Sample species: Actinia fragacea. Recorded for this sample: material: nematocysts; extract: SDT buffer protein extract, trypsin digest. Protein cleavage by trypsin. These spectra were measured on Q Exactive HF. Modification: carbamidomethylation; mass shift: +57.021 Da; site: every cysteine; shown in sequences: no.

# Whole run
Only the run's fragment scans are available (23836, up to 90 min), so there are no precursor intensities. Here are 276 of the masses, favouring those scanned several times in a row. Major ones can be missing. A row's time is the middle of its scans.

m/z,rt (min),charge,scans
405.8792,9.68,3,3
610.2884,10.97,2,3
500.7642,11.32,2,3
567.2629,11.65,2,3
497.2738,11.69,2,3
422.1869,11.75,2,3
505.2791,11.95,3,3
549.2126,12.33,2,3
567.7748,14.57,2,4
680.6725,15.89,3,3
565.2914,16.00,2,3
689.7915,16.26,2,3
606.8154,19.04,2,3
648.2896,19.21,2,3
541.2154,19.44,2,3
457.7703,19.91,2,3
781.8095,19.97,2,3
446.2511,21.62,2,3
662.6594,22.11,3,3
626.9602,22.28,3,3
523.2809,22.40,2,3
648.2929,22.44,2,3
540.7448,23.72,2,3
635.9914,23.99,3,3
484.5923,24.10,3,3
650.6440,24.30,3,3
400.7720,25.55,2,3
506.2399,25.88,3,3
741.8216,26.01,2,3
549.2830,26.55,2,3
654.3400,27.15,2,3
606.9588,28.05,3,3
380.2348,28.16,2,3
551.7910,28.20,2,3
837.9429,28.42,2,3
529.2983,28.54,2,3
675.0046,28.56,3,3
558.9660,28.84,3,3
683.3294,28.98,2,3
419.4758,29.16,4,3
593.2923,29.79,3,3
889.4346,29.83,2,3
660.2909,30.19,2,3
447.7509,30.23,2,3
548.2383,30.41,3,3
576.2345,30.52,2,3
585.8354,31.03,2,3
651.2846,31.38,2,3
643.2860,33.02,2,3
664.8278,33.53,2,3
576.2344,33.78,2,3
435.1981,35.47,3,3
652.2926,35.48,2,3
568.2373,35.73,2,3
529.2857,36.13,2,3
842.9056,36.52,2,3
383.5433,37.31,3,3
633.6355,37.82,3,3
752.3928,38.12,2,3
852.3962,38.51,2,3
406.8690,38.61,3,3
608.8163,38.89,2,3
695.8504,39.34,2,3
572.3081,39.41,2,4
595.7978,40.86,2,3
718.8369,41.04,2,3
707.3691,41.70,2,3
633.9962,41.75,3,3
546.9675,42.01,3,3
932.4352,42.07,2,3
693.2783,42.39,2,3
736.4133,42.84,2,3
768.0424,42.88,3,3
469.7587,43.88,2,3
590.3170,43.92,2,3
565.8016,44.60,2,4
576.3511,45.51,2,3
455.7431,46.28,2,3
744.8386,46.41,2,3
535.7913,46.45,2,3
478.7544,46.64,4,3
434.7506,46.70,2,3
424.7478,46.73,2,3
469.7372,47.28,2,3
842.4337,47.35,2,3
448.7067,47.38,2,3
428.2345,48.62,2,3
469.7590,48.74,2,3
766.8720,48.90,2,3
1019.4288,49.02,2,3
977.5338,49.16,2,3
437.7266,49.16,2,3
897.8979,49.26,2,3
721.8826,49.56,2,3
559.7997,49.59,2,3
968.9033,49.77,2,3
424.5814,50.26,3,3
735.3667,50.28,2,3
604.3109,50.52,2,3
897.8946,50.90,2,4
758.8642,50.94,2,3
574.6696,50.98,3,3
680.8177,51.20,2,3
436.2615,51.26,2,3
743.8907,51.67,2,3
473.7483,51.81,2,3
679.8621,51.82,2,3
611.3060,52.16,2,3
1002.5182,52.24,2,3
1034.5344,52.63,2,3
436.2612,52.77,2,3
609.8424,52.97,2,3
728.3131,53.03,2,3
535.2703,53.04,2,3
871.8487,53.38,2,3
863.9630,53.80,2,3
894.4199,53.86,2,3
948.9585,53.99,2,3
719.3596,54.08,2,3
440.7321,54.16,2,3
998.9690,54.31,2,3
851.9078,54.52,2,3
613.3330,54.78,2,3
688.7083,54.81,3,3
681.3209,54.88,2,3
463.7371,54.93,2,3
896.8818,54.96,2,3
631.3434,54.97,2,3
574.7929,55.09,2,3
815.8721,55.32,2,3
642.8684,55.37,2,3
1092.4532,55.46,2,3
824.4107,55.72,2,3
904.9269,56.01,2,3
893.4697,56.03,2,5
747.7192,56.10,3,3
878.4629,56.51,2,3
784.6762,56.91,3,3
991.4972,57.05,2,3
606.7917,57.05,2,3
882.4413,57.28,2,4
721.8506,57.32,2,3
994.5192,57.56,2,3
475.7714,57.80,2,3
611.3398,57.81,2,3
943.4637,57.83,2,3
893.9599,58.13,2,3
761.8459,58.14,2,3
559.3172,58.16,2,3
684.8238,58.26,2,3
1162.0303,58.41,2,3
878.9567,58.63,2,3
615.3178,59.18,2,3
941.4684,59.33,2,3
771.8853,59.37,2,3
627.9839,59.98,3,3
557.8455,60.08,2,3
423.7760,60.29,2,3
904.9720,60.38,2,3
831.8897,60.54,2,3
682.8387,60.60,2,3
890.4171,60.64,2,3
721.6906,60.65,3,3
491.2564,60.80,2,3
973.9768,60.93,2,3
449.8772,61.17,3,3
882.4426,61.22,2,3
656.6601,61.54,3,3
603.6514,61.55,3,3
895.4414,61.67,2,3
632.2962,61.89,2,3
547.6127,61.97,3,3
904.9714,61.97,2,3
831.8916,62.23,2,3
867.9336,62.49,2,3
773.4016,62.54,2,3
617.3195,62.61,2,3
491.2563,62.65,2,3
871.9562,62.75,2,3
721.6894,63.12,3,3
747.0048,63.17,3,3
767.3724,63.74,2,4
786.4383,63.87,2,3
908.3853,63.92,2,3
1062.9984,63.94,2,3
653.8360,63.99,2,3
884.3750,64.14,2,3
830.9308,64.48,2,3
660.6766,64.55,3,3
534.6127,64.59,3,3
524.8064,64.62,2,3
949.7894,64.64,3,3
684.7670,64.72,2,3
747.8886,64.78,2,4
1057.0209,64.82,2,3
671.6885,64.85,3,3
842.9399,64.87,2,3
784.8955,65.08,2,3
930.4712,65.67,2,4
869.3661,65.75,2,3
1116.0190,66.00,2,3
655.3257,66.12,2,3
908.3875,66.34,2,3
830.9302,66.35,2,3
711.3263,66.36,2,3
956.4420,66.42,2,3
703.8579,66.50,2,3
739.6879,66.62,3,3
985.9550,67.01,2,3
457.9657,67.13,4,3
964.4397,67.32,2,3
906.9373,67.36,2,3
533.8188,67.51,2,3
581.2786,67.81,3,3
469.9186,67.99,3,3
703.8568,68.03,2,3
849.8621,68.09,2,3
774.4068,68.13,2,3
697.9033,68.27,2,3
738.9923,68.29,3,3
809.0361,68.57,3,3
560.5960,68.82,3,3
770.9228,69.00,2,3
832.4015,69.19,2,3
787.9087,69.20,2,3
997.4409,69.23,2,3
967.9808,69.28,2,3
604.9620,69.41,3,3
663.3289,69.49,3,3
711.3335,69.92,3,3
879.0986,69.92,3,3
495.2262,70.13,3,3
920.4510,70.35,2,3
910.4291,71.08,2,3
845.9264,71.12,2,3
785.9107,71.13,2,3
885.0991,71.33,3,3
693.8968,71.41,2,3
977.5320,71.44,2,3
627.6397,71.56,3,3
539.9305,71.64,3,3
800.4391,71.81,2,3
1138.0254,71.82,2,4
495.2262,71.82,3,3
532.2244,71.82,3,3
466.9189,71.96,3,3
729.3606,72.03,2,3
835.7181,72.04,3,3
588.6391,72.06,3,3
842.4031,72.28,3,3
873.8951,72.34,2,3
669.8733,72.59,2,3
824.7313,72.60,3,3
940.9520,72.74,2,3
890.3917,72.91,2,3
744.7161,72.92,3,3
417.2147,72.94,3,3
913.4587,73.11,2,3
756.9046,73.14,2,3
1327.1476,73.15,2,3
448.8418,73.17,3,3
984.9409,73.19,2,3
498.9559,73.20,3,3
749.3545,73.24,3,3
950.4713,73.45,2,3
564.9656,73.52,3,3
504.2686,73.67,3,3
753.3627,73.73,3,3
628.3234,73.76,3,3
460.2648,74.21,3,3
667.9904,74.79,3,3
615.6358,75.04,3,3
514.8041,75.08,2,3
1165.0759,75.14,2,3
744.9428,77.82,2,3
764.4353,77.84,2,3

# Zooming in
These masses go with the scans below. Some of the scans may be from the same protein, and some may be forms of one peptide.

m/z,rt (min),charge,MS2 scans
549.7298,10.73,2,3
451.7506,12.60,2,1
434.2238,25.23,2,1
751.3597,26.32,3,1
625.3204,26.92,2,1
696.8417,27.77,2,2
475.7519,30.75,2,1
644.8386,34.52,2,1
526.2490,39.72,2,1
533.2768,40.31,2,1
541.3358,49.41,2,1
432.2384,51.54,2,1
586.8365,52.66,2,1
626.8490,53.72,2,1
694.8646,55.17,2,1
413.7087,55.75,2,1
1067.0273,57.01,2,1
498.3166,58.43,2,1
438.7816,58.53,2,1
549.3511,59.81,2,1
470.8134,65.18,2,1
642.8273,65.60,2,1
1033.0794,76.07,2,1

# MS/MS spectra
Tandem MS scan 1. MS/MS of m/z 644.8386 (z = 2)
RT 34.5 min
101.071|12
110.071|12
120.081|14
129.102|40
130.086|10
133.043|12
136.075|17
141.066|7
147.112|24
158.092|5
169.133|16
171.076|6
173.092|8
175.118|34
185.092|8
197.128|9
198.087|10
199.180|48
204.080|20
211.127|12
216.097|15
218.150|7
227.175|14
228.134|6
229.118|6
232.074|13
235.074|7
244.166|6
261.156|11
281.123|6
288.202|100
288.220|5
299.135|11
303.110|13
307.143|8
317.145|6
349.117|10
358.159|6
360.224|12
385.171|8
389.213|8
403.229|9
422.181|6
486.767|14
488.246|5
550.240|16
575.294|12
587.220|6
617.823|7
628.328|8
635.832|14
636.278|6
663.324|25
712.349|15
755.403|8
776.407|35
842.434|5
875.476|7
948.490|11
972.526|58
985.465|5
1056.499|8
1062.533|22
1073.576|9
Putative peptide: QSTPVLLQCSR (0.99)
Protein: EIF-2-alpha kinase activator GCN1-like (LOC116287287, A0A6P8H2I4, Actinia tenebrosa)
Peak labels: 101.071 (a1) | 133.043 (imm(C(cam))) | 158.092 (y1-NH3) | 175.118 (y1) | 198.087 (b2-H2O) | 216.097 (b2) | 299.135 (b3-H2O) | 317.145 (b3) | 422.181 (y3) | 486.767 (y8++) | 550.240 (y4) | 635.832 (precursor-H2O++) | 663.324 (y5) | 776.407 (y6) | 875.476 (y7) | 972.526 (y8) | 1073.576 (y9)

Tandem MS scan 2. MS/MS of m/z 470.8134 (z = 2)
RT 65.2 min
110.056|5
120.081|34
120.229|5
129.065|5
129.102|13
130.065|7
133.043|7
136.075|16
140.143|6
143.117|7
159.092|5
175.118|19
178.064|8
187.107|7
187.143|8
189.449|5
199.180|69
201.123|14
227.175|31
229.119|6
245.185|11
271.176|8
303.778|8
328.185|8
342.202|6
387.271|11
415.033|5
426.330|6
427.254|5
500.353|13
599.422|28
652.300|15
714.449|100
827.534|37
Putative peptide: ILDVLVLR (0.99)
Protein: Trafficking protein particle complex subunit 5 (LOC116300667, A0A6P8IFH7, Actinia tenebrosa)
Peak labels: 175.118 (y1) | 199.180 (a2) | 201.123 (int LD-CO) | 227.175 (b2) | 229.119 (int LD) | 271.176 (y2-NH3) | 328.185 (int LDV) | 342.202 (b3) | 387.271 (y3) | 427.254 (int DVLV) | 500.353 (y4) | 599.422 (y5) | 714.449 (y6) | 827.534 (y7)

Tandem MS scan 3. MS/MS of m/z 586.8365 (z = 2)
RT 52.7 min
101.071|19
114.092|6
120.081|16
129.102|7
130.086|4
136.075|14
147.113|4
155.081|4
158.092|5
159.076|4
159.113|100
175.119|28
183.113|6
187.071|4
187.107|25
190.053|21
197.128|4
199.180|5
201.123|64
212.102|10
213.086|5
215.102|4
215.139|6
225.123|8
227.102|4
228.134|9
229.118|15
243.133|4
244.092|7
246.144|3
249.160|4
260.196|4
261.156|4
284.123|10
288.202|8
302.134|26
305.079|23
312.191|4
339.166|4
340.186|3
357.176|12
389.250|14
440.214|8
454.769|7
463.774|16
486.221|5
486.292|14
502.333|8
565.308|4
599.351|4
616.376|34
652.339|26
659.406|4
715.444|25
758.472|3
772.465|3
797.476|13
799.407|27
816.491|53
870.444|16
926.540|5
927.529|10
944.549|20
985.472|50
Putative peptide: DLQTVNITLR (0.99)
Protein: Prohibitin (LOC116295634, A0A6P8HVK6, Actinia tenebrosa)
Peak labels: 101.071 (imm(Q)) | 158.092 (y1-NH3) | 175.119 (y1) | 201.123 (a2) | 229.118 (b2) | 288.202 (y2) | 339.166 (b3-H2O) | 357.176 (b3) | 389.250 (y3) | 440.214 (b4-H2O) | 463.774 (y8-H2O++) | 502.333 (y4) | 599.351 (y5-NH3) | 616.376 (y5) | 715.444 (y6) | 816.491 (y7) | 926.540 (y8-H2O) | 927.529 (y8-NH3) | 944.549 (y8)

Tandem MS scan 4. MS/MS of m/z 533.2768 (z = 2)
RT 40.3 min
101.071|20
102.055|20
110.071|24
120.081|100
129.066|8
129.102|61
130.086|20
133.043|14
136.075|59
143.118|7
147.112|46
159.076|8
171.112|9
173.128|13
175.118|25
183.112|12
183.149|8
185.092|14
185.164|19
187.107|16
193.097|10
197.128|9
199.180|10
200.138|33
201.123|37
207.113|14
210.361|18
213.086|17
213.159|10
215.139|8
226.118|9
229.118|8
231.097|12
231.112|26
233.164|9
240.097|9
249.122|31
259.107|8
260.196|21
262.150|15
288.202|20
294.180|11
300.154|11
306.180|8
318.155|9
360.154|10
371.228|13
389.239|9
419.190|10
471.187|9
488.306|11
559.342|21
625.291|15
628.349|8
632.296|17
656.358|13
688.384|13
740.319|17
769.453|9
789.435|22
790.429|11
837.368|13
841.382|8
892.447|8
Putative peptide: EFTEAVELK (0.99)
Protein: Prohibitin (LOC116295634, A0A6P8HVK6, Actinia tenebrosa)
Peak labels: 102.055 (a1) | 120.081 (imm(F)) | 129.102 (y1-H2O) | 130.086 (y1-NH3) | 147.112 (y1) | 249.122 (a2) | 259.107 (b2-H2O) | 260.196 (y2) | 300.154 (int EAV) | 360.154 (b3-H2O) | 371.228 (y3-H2O) | 389.239 (y3) | 488.306 (y4) | 559.342 (y5) | 688.384 (y6) | 789.435 (y7)

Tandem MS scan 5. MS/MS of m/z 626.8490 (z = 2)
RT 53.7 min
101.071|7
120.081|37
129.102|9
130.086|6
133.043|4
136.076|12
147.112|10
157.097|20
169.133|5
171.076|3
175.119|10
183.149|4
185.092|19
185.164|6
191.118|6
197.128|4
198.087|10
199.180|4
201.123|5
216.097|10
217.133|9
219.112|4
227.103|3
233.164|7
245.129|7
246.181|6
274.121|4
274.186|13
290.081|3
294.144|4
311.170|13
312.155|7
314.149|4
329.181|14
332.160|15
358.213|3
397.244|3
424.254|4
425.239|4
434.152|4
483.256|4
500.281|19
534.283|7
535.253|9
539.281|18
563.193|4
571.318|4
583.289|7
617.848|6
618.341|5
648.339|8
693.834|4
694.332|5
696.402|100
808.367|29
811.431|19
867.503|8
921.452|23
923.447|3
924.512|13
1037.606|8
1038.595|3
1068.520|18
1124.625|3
Putative peptide: QSLLDPVPEVR (0.99)
Protein: EIF-2-alpha kinase activator GCN1-like (LOC116287287, A0A6P8H2I4, Actinia tenebrosa)
Peak labels: 101.071 (a1) | 169.133 (int PV-CO) | 175.119 (y1) | 197.128 (int PV) | 198.087 (b2-H2O) | 201.123 (int SL) | 216.097 (b2) | 227.103 (int PE) | 274.186 (y2) | 311.170 (b3-H2O) | 312.155 (b3-NH3) | 329.181 (b3) | 424.254 (b4-H2O) | 425.239 (b4-NH3) | 483.256 (y4-NH3) | 500.281 (y4) | 539.281 (b5-H2O) | 696.402 (y6) | 811.431 (y7) | 924.512 (y8) | 1124.625 (y10)
Another precursor seems to contribute: SPFLCICEVK (2+), giving 147.112 (y1) | 185.092 (b2) | 246.181 (y2) | 332.160 (b3) | 535.253 (y4) | 648.339 (y5) | 808.367 (y6) | 921.452 (y7) | 1068.520 (y8)

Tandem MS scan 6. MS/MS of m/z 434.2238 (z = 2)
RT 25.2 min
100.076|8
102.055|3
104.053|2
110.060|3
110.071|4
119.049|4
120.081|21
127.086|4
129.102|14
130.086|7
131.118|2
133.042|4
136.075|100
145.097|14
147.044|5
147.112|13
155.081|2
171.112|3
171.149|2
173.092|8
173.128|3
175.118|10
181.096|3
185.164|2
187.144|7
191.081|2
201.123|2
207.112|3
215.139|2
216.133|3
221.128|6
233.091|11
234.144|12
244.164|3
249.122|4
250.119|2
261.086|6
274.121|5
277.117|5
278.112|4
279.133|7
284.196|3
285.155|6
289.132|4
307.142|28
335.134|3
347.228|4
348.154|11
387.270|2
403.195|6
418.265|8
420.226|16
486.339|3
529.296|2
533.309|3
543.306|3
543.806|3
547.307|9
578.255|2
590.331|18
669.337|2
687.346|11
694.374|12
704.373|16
Putative peptide: YAVNICK (0.55) or YNGTVWK (0.05)
More than one peptide fits the precursor and some of the fragments.
Protein: EIF-2-alpha kinase activator GCN1-like (LOC116287287, A0A6P8H2I4, Actinia tenebrosa), if the peptide is right
Peak labels for the first candidate: 129.102 (y1-H2O) | 130.086 (y1-NH3) | 133.042 (imm(C(cam))) | 136.075 (imm(Y)) | 147.112 (y1) | 207.112 (a2) | 285.155 (int AVN) | 289.132 (y2-H2O) | 307.142 (y2) | 403.195 (y3-NH3) | 420.226 (y3) | 687.346 (y6-NH3) | 704.373 (y6)
Another precursor seems to contribute: ATFEAISK (2+), giving 173.092 (b2) | 234.144 (y2) | 347.228 (y3) | 418.265 (y4) | 547.307 (y5) | 694.374 (y6)

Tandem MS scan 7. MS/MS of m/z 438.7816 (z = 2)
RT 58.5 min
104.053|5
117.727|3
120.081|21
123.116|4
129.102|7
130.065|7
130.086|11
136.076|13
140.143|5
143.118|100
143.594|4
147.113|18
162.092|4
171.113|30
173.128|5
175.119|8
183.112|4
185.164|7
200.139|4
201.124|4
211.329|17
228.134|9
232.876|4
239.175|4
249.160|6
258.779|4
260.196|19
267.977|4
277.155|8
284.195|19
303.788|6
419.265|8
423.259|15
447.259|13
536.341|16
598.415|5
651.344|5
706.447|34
Putative peptide: GLGILYLK (0.99)
Protein: EIF-2-alpha kinase activator GCN1-like (LOC116287287, A0A6P8H2I4, Actinia tenebrosa)
Peak labels: 129.102 (y1-H2O) | 130.086 (y1-NH3) | 136.076 (imm(Y)) | 143.118 (a2) | 147.113 (y1) | 171.113 (b2) | 200.139 (a3) | 228.134 (b3) | 249.160 (int LY-CO) | 260.196 (y2) | 277.155 (int LY) | 284.195 (int LGI) | 423.259 (y3) | 447.259 (int GILY) | 536.341 (y4) | 706.447 (y6)

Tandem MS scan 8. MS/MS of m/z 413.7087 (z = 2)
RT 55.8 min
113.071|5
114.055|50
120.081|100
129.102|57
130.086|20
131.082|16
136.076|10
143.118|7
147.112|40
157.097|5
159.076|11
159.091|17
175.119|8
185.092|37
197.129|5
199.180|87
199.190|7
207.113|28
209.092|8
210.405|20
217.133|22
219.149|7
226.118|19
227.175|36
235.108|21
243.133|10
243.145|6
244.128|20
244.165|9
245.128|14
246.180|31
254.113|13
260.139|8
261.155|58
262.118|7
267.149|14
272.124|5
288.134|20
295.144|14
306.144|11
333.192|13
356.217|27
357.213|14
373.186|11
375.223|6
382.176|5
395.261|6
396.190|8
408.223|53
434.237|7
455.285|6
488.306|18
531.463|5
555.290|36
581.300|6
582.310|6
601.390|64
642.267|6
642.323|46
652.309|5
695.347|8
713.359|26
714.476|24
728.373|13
Putative peptide: (+42.01)-AASFFNK (0.99)
Protein: Prohibitin (LOC116295634, A0A6P8HVK6, Actinia tenebrosa)
Peak labels: 114.055 (b1) | 120.081 (imm(F)) | 129.102 (y1-H2O) | 130.086 (y1-NH3) | 147.112 (y1) | 157.097 (a2) | 185.092 (b2) | 243.145 (y2-H2O) | 244.128 (a3) | 254.113 (b3-H2O) | 261.155 (y2) | 272.124 (b3) | 288.134 (int ASF-H2O) | 306.144 (int ASF) | 382.176 (int SFF) | 408.223 (y3) | 555.290 (y4) | 642.323 (y5) | 695.347 (y6-H2O) | 713.359 (y6)

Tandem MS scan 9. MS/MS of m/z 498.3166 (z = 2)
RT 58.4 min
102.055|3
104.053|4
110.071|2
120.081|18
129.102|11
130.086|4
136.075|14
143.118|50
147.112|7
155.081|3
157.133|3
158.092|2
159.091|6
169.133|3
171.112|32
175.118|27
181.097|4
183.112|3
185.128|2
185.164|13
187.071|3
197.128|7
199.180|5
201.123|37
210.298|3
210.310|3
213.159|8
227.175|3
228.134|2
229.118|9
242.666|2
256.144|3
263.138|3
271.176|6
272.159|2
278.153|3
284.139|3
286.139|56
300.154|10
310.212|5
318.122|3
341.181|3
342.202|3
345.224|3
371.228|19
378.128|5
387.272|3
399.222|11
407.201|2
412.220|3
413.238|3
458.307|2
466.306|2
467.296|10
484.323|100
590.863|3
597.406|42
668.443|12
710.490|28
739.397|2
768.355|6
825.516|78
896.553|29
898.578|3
Putative peptide: VADIIPVLR (0.99)
Protein: Acetolactate synthase-like protein (LOC116300895, A0A6P8IG63, Actinia tenebrosa)
Peak labels: 143.118 (a2) | 158.092 (y1-NH3) | 169.133 (int PV-CO) | 171.112 (b2) | 175.118 (y1) | 185.164 (int VL-CO) | 187.071 (int AD) | 197.128 (int PV) | 199.180 (int II-CO) | 201.123 (int DI-CO) | 213.159 (int VL) | 227.175 (int II) | 229.118 (int DI) | 242.666 (y4++) | 271.176 (y2-NH3) | 286.139 (b3) | 300.154 (int ADI) | 310.212 (int IPV) | 342.202 (int DII) | 371.228 (a4) | 387.272 (y3) | 399.222 (b4) | 413.238 (int ADII) | 467.296 (y4-NH3) | 484.323 (y4) | 597.406 (y5) | 710.490 (y6) | 825.516 (y7) | 896.553 (y8)

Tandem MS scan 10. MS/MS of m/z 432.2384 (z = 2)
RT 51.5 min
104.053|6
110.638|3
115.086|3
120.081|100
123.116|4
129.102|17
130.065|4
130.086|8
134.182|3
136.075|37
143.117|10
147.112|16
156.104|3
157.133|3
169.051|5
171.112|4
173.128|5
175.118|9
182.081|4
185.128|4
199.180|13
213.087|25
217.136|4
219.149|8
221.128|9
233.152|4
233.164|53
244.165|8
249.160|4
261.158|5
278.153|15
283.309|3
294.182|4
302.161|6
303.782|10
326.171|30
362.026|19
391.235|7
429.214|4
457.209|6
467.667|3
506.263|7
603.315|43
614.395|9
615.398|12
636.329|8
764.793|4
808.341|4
Putative peptide: FLPDIMK (0.98)
Protein: Importin-4-like isoform X1 (LOC116296419, A0A6P8I6G0, Actinia tenebrosa)
Peak labels: 104.053 (imm(M)) | 120.081 (imm(F)) | 129.102 (y1-H2O) | 130.086 (y1-NH3) | 147.112 (y1) | 213.087 (int PD) | 233.164 (a2) | 261.158 (b2) | 278.153 (y2) | 302.161 (y5++) | 326.171 (int LPD) | 391.235 (y3) | 457.209 (int PDIM) | 506.263 (y4) | 603.315 (y5)

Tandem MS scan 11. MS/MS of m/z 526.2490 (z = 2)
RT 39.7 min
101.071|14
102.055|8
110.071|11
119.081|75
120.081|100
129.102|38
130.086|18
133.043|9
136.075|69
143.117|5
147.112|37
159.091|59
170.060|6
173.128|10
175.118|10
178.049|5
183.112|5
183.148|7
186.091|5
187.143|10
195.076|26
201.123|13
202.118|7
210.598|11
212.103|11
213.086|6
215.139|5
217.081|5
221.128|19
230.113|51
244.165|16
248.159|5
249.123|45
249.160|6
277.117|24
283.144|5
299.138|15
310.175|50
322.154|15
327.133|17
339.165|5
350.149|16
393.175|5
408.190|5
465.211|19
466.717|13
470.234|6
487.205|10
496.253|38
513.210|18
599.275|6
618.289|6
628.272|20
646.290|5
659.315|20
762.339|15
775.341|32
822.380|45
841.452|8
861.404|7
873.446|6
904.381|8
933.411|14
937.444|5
Putative peptide: TQYYWYK (0.99)
Protein: Transporter (LOC116296259, A0A6P8I597, Actinia tenebrosa)
Peak labels: 101.071 (imm(Q)) | 129.102 (y1-H2O) | 130.086 (y1-NH3) | 136.075 (imm(Y)) | 147.112 (y1) | 159.091 (imm(W)) | 202.118 (a2) | 212.103 (b2-H2O) | 213.086 (b2-NH3) | 230.113 (b2) | 310.175 (y2) | 393.175 (b3) | 496.253 (y3) | 513.210 (int YYW) | 659.315 (y4) | 822.380 (y5) | 933.411 (y6-NH3)

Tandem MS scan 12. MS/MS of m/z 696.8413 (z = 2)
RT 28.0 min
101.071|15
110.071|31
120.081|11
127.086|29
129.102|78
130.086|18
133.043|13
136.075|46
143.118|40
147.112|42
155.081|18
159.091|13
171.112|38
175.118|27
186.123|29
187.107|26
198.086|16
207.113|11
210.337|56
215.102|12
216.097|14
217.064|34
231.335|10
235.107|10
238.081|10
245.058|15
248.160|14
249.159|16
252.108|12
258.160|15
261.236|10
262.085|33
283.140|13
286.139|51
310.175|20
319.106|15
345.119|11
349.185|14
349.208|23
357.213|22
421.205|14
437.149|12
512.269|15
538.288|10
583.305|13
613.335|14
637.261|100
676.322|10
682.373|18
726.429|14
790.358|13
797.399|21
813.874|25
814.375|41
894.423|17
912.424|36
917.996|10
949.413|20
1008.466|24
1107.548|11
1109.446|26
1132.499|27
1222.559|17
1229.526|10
Putative peptide: AVDVNGNGQVEYK (0.99)
Protein: Calmodulin-like (LOC116300054, A0A6P8IDX1, Actinia tenebrosa)
Peak labels: 101.071 (imm(Q)) | 129.102 (y1-H2O) | 130.086 (y1-NH3) | 136.075 (imm(Y)) | 143.118 (a2) | 147.112 (y1) | 171.112 (b2) | 286.139 (b3) | 310.175 (y2) | 421.205 (y3-H2O) | 538.288 (y4) | 894.423 (y8) | 1008.466 (y9) | 1107.548 (y10) | 1222.559 (y11) | 1229.526 (b12-NH3)

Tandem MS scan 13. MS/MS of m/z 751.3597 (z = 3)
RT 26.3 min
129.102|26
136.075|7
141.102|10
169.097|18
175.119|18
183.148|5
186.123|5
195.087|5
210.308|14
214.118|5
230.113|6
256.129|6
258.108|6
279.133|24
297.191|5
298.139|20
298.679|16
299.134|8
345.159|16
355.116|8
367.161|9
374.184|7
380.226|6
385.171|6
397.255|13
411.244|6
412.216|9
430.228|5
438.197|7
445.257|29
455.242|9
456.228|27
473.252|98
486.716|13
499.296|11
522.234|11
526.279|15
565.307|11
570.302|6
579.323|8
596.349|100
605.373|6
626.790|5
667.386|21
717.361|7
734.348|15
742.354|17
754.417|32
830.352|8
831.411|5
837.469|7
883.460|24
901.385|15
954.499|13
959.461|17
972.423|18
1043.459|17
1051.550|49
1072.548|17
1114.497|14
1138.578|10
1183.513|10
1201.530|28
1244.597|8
Putative peptide: none found

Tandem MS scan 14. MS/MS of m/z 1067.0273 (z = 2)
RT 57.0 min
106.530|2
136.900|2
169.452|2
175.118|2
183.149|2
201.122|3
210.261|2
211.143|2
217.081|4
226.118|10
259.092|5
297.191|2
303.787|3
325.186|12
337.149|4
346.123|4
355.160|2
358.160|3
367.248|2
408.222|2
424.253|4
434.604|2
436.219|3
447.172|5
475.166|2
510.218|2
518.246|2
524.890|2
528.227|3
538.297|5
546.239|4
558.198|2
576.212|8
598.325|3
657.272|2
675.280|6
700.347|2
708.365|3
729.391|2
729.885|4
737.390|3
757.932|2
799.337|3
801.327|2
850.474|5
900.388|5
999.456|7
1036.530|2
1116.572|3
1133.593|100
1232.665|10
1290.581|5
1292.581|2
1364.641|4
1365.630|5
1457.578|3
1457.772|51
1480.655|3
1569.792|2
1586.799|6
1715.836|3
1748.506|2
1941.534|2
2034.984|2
Putative peptide: no reliable match

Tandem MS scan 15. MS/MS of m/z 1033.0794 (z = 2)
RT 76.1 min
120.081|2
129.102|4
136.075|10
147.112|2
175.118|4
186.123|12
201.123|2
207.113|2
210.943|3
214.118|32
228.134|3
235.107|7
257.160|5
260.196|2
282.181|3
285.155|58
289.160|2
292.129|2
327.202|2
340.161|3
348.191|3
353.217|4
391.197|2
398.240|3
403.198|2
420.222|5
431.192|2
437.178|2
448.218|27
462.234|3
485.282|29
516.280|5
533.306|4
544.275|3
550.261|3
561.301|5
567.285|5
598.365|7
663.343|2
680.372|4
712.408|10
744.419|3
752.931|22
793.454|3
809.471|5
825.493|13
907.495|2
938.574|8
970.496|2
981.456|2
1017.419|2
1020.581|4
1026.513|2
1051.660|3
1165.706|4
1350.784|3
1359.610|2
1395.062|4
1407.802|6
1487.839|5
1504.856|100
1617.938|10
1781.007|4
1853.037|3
Putative peptide: NVAYLPGGQNLLLNLPVNR (0.99)
Protein: Prohibitin (LOC116295634, A0A6P8HVK6, Actinia tenebrosa)
Peak labels: 136.075 (imm(Y)) | 175.118 (y1) | 186.123 (a2) | 207.113 (int AY-CO) | 214.118 (b2) | 228.134 (int NL) | 235.107 (int AY) | 257.160 (a3) | 285.155 (b3) | 289.160 (y2) | 340.161 (int PGGQ) | 348.191 (int AYL) | 420.222 (a4) | 431.192 (b4-NH3) | 448.218 (b4) | 485.282 (y4) | 533.306 (a5) | 544.275 (b5-NH3) | 561.301 (b5) | 567.285 (int PGGQNL) | 598.365 (y5) | 712.408 (y6) | 744.419 (y14-NH3++) | 752.931 (y14++) | 809.471 (y15++) | 825.493 (y7) | 938.574 (y8) | 1051.660 (y9) | 1165.706 (y10) | 1350.784 (y12) | 1407.802 (y13) | 1487.839 (y14-NH3) | 1504.856 (y14) | 1617.938 (y15) | 1781.007 (y16)

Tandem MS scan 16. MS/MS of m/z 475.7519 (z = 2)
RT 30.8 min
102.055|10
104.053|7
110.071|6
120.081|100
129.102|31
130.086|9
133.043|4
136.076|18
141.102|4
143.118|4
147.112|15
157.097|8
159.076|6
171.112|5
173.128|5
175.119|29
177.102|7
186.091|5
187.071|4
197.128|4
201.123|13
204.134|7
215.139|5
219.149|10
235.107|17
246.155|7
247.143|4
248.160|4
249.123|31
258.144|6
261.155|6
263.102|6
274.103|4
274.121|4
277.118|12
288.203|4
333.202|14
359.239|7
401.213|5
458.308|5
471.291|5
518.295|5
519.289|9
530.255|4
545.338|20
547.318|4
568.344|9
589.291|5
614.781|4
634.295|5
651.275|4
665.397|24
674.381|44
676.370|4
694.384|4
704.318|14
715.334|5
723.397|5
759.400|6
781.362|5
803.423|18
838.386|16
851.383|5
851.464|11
Putative peptide: FEESVIAR (0.99)
Protein: Trafficking protein particle complex subunit 5 (LOC116300667, A0A6P8IFH7, Actinia tenebrosa)
Peak labels: 102.055 (imm(E)) | 120.081 (imm(F)) | 175.119 (y1) | 246.155 (y2) | 249.123 (a2) | 277.118 (b2) | 359.239 (y3) | 458.308 (y4) | 545.338 (y5) | 674.381 (y6) | 803.423 (y7)

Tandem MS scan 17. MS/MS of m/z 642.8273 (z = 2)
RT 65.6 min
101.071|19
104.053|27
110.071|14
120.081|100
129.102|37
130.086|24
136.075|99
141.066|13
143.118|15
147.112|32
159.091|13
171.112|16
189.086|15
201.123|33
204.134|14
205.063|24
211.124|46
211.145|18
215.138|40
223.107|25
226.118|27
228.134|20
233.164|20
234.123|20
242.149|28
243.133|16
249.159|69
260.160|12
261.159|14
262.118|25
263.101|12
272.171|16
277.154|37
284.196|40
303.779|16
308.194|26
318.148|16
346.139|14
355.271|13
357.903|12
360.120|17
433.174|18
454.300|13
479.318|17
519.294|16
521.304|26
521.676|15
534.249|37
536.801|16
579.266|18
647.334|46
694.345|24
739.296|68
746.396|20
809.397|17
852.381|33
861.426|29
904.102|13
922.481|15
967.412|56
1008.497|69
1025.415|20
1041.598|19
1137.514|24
Putative peptide: YLFDVLGGSEGK (0.99)
Protein: EIF-2-alpha kinase activator GCN1-like (LOC116287287, A0A6P8H2I4, Actinia tenebrosa)
Peak labels: 120.081 (imm(F)) | 129.102 (y1-H2O) | 130.086 (y1-NH3) | 136.075 (imm(Y)) | 147.112 (y1) | 204.134 (y2) | 228.134 (int LGG) | 249.159 (a2) | 277.154 (b2) | 534.249 (y6) | 647.334 (y7) | 746.396 (y8) | 861.426 (y9) | 1008.497 (y10)

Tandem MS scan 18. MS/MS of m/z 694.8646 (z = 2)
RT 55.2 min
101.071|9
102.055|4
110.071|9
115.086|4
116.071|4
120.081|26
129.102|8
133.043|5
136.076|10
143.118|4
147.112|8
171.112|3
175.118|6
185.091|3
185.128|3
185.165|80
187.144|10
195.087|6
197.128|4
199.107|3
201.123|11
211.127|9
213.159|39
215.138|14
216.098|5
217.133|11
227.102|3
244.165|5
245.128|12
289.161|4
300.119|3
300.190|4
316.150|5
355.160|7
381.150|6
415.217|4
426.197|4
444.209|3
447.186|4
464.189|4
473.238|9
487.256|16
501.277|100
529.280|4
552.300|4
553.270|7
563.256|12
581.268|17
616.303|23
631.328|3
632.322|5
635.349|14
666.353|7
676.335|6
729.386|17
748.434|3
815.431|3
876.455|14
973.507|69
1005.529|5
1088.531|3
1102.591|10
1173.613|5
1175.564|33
Putative peptide: VISDPFIDPSAAR as its M+1 isotope (0.99)
Protein: EIF-2-alpha kinase activator GCN1-like (LOC116287287, A0A6P8H2I4, Actinia tenebrosa)
Peak labels: 120.081 (imm(F)) | 175.118 (y1) | 185.091 (int PS) | 185.165 (a2) | 201.123 (int IS) | 213.159 (b2) | 217.133 (int PF-CO) | 245.128 (int PF) | 300.119 (int SDP) | 300.190 (b3) | 316.150 (int ISD) | 415.217 (b4) | 447.186 (int SDPF) | 473.238 (int DPFI) | 487.256 (y9++) | 501.277 (y5) | 616.303 (y6) | 729.386 (y7) | 876.455 (y8) | 973.507 (y9) | 1088.531 (y10) | 1175.564 (y11)

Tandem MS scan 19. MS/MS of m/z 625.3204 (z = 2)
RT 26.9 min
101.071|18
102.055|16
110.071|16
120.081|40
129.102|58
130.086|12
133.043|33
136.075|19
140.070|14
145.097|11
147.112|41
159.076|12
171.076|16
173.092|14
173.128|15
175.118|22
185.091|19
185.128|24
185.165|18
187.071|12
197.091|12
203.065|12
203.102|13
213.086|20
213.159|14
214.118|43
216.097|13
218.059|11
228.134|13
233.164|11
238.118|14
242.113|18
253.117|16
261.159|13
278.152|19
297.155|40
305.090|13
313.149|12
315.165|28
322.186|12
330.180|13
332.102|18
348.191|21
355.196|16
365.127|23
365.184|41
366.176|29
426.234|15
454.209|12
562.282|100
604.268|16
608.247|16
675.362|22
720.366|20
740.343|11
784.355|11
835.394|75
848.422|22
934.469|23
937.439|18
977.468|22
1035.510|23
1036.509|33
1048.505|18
Putative peptide: no reliable match

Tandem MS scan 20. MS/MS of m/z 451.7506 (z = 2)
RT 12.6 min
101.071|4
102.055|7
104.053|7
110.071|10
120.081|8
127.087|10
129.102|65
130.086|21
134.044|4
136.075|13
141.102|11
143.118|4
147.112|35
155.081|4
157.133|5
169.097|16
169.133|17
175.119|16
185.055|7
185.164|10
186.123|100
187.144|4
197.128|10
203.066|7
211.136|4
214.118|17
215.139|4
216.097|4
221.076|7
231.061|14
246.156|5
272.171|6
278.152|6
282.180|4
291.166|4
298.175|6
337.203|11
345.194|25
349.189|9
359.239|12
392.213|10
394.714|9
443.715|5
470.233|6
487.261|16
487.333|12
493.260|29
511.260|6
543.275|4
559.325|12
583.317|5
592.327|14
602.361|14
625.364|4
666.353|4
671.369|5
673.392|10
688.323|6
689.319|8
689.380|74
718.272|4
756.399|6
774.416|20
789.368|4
Putative peptide: NVPVTTGSK (0.99)
Protein: Prohibitin (LOC116295634, A0A6P8HVK6, Actinia tenebrosa)
Peak labels: 129.102 (y1-H2O) | 130.086 (y1-NH3) | 147.112 (y1) | 169.133 (int VP-CO) | 186.123 (a2) | 197.128 (int VP) | 214.118 (b2) | 291.166 (y3) | 298.175 (int PVT) | 345.194 (y7++) | 392.213 (y4) | 493.260 (y5) | 543.275 (int PVTTGS) | 592.327 (y6) | 671.369 (y7-H2O) | 689.380 (y7)
Another precursor seems to contribute: KTNPIAMK (2+), giving 278.152 (y2) | 349.189 (y3) | 559.325 (y5) | 625.364 (b6) | 774.416 (y7)

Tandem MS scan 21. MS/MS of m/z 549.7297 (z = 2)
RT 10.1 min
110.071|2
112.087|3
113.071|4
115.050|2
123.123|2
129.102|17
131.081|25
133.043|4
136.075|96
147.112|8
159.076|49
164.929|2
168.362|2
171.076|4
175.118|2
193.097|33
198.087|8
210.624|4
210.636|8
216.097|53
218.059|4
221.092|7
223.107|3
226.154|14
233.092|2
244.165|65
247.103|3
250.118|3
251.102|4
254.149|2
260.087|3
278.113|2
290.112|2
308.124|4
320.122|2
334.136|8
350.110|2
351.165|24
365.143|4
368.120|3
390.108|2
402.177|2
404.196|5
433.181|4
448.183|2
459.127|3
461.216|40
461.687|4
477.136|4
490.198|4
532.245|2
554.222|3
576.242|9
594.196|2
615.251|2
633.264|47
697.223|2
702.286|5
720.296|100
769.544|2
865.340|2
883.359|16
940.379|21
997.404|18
Putative peptide: no reliable match

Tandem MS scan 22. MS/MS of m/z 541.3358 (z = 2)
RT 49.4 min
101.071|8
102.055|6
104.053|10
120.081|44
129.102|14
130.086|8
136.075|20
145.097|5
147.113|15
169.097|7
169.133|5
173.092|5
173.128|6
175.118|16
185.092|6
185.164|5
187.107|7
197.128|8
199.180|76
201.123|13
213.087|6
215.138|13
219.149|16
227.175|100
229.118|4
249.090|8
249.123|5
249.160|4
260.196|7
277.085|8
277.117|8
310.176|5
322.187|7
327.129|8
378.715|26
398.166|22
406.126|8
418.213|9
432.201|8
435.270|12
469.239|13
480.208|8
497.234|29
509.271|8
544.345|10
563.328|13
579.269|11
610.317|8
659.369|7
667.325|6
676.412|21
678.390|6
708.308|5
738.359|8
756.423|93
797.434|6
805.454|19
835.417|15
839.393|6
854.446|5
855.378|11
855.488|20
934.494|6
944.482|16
Putative peptide: LLVPDNAVIK (0.99)
Protein: Importin-4-like isoform X1 (LOC116296419, A0A6P8I6G0, Actinia tenebrosa)
Peak labels: 129.102 (y1-H2O) | 130.086 (y1-NH3) | 147.113 (y1) | 169.133 (int VP-CO) | 185.092 (int PD-CO) | 197.128 (int VP) | 199.180 (a2) | 213.087 (int PD) | 227.175 (b2) | 260.196 (y2) | 327.129 (int PDN) | 378.715 (y7++) | 398.166 (int PDNA) | 497.234 (int PDNAV) | 544.345 (y5) | 610.317 (int PDNAVI) | 659.369 (y6) | 756.423 (y7) | 855.488 (y8)
Another precursor seems to contribute: EVFEFPCR (2+), giving 175.118 (y1) | 229.118 (b2) | 432.201 (y3) | 579.269 (y4) | 708.308 (y5) | 855.378 (y6)

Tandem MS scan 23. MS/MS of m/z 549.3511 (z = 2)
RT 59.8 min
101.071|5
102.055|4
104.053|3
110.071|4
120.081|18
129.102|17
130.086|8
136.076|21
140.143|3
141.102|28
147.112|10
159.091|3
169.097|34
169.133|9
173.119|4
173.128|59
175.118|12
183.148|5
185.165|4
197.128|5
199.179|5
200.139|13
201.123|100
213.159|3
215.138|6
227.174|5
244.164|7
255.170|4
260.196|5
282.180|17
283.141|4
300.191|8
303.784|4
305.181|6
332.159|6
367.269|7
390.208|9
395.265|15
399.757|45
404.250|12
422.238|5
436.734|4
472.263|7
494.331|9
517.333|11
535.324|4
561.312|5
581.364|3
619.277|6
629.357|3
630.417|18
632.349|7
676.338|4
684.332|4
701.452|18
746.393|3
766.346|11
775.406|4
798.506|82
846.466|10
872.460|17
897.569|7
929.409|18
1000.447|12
Putative peptide: SLVPALIVSAK (0.99)
Protein: EIF-2-alpha kinase activator GCN1-like (LOC116287287, A0A6P8H2I4, Actinia tenebrosa)
Peak labels: 129.102 (y1-H2O) | 130.086 (y1-NH3) | 141.102 (int PA-CO) | 147.112 (y1) | 169.097 (int PA) | 169.133 (int VP-CO) | 173.128 (a2) | 185.165 (int LV-CO) | 197.128 (int VP) | 199.179 (int LI-CO) | 200.139 (y2-H2O) | 201.123 (b2) | 213.159 (int LV) | 227.174 (int LI) | 282.180 (b3-H2O) | 300.191 (b3) | 305.181 (y3) | 395.265 (int PALI) | 399.757 (y8++) | 404.250 (y4) | 494.331 (int PALIV) | 517.333 (y5) | 581.364 (b6) | 630.417 (y6) | 701.452 (y7) | 798.506 (y8) | 897.569 (y9)

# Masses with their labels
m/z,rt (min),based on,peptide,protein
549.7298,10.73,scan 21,unknown,-
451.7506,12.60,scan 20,NVPVTTGSK,Prohibitin (A0A6P8HVK6)
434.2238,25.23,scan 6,YAVNICK (uncertain),"EIF-2-alpha kinase activator GCN1-like (A0A6P8H2I4), if the peptide is right"
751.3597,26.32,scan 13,unknown,-
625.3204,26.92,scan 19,unknown,-
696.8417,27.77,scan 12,AVDVNGNGQVEYK,Calmodulin-like (A0A6P8IDX1)
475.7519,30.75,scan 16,FEESVIAR,Trafficking protein particle complex subunit 5 (A0A6P8IFH7)
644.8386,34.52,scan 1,QSTPVLLQCSR,EIF-2-alpha kinase activator GCN1-like (A0A6P8H2I4)
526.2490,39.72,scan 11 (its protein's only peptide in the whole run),TQYYWYK,Transporter (A0A6P8I597) (rests on one peptide)
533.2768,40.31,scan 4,EFTEAVELK,Prohibitin (A0A6P8HVK6)
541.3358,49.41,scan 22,LLVPDNAVIK,Importin-4-like isoform X1 (A0A6P8I6G0)
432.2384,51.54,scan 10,FLPDIMK,Importin-4-like isoform X1 (A0A6P8I6G0)
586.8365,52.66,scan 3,DLQTVNITLR,Prohibitin (A0A6P8HVK6)
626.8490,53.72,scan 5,QSLLDPVPEVR,EIF-2-alpha kinase activator GCN1-like (A0A6P8H2I4)
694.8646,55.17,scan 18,VISDPFIDPSAAR as its M+1 isotope,EIF-2-alpha kinase activator GCN1-like (A0A6P8H2I4)
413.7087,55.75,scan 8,(+42.01)-AASFFNK,Prohibitin (A0A6P8HVK6)
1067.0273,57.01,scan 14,unknown,-
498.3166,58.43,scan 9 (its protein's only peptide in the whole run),VADIIPVLR,Acetolactate synthase-like protein (A0A6P8IG63) (rests on one peptide)
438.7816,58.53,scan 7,GLGILYLK,EIF-2-alpha kinase activator GCN1-like (A0A6P8H2I4)
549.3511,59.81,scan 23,SLVPALIVSAK,EIF-2-alpha kinase activator GCN1-like (A0A6P8H2I4)
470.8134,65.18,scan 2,ILDVLVLR,Trafficking protein particle complex subunit 5 (A0A6P8IFH7)
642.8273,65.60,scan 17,YLFDVLGGSEGK,EIF-2-alpha kinase activator GCN1-like (A0A6P8H2I4)
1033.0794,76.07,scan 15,NVAYLPGGQNLLLNLPVNR,Prohibitin (A0A6P8HVK6)

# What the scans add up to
- Scans 1, 5, 7, 17, 18 and 23: 6 peptides of EIF-2-alpha kinase activator GCN1-like (LOC116287287, A0A6P8H2I4, Actinia tenebrosa). These scans cover residues 222-232, 325-336, 1226-1238, 1411-1418, 1668-1678 and 2594-2604 of its 2677 residues. Scan 6 may belong here too.
- Scans 2 and 16: 2 peptides of Trafficking protein particle complex subunit 5 (LOC116300667, A0A6P8IFH7, Actinia tenebrosa). These scans cover residues 66-73 and 175-182 of its 189 residues.
- Scans 3, 4, 8, 15 and 20: 5 peptides of Prohibitin (LOC116295634, A0A6P8HVK6, Actinia tenebrosa). These scans cover residues 2-8, 75-93, 178-186 and 256-274 of its 274 residues.
- Scans 10 and 22: 2 peptides of Importin-4-like isoform X1 (LOC116296419, A0A6P8I6G0, Actinia tenebrosa). These scans cover residues 11-20 and 601-607 of its 1071 residues.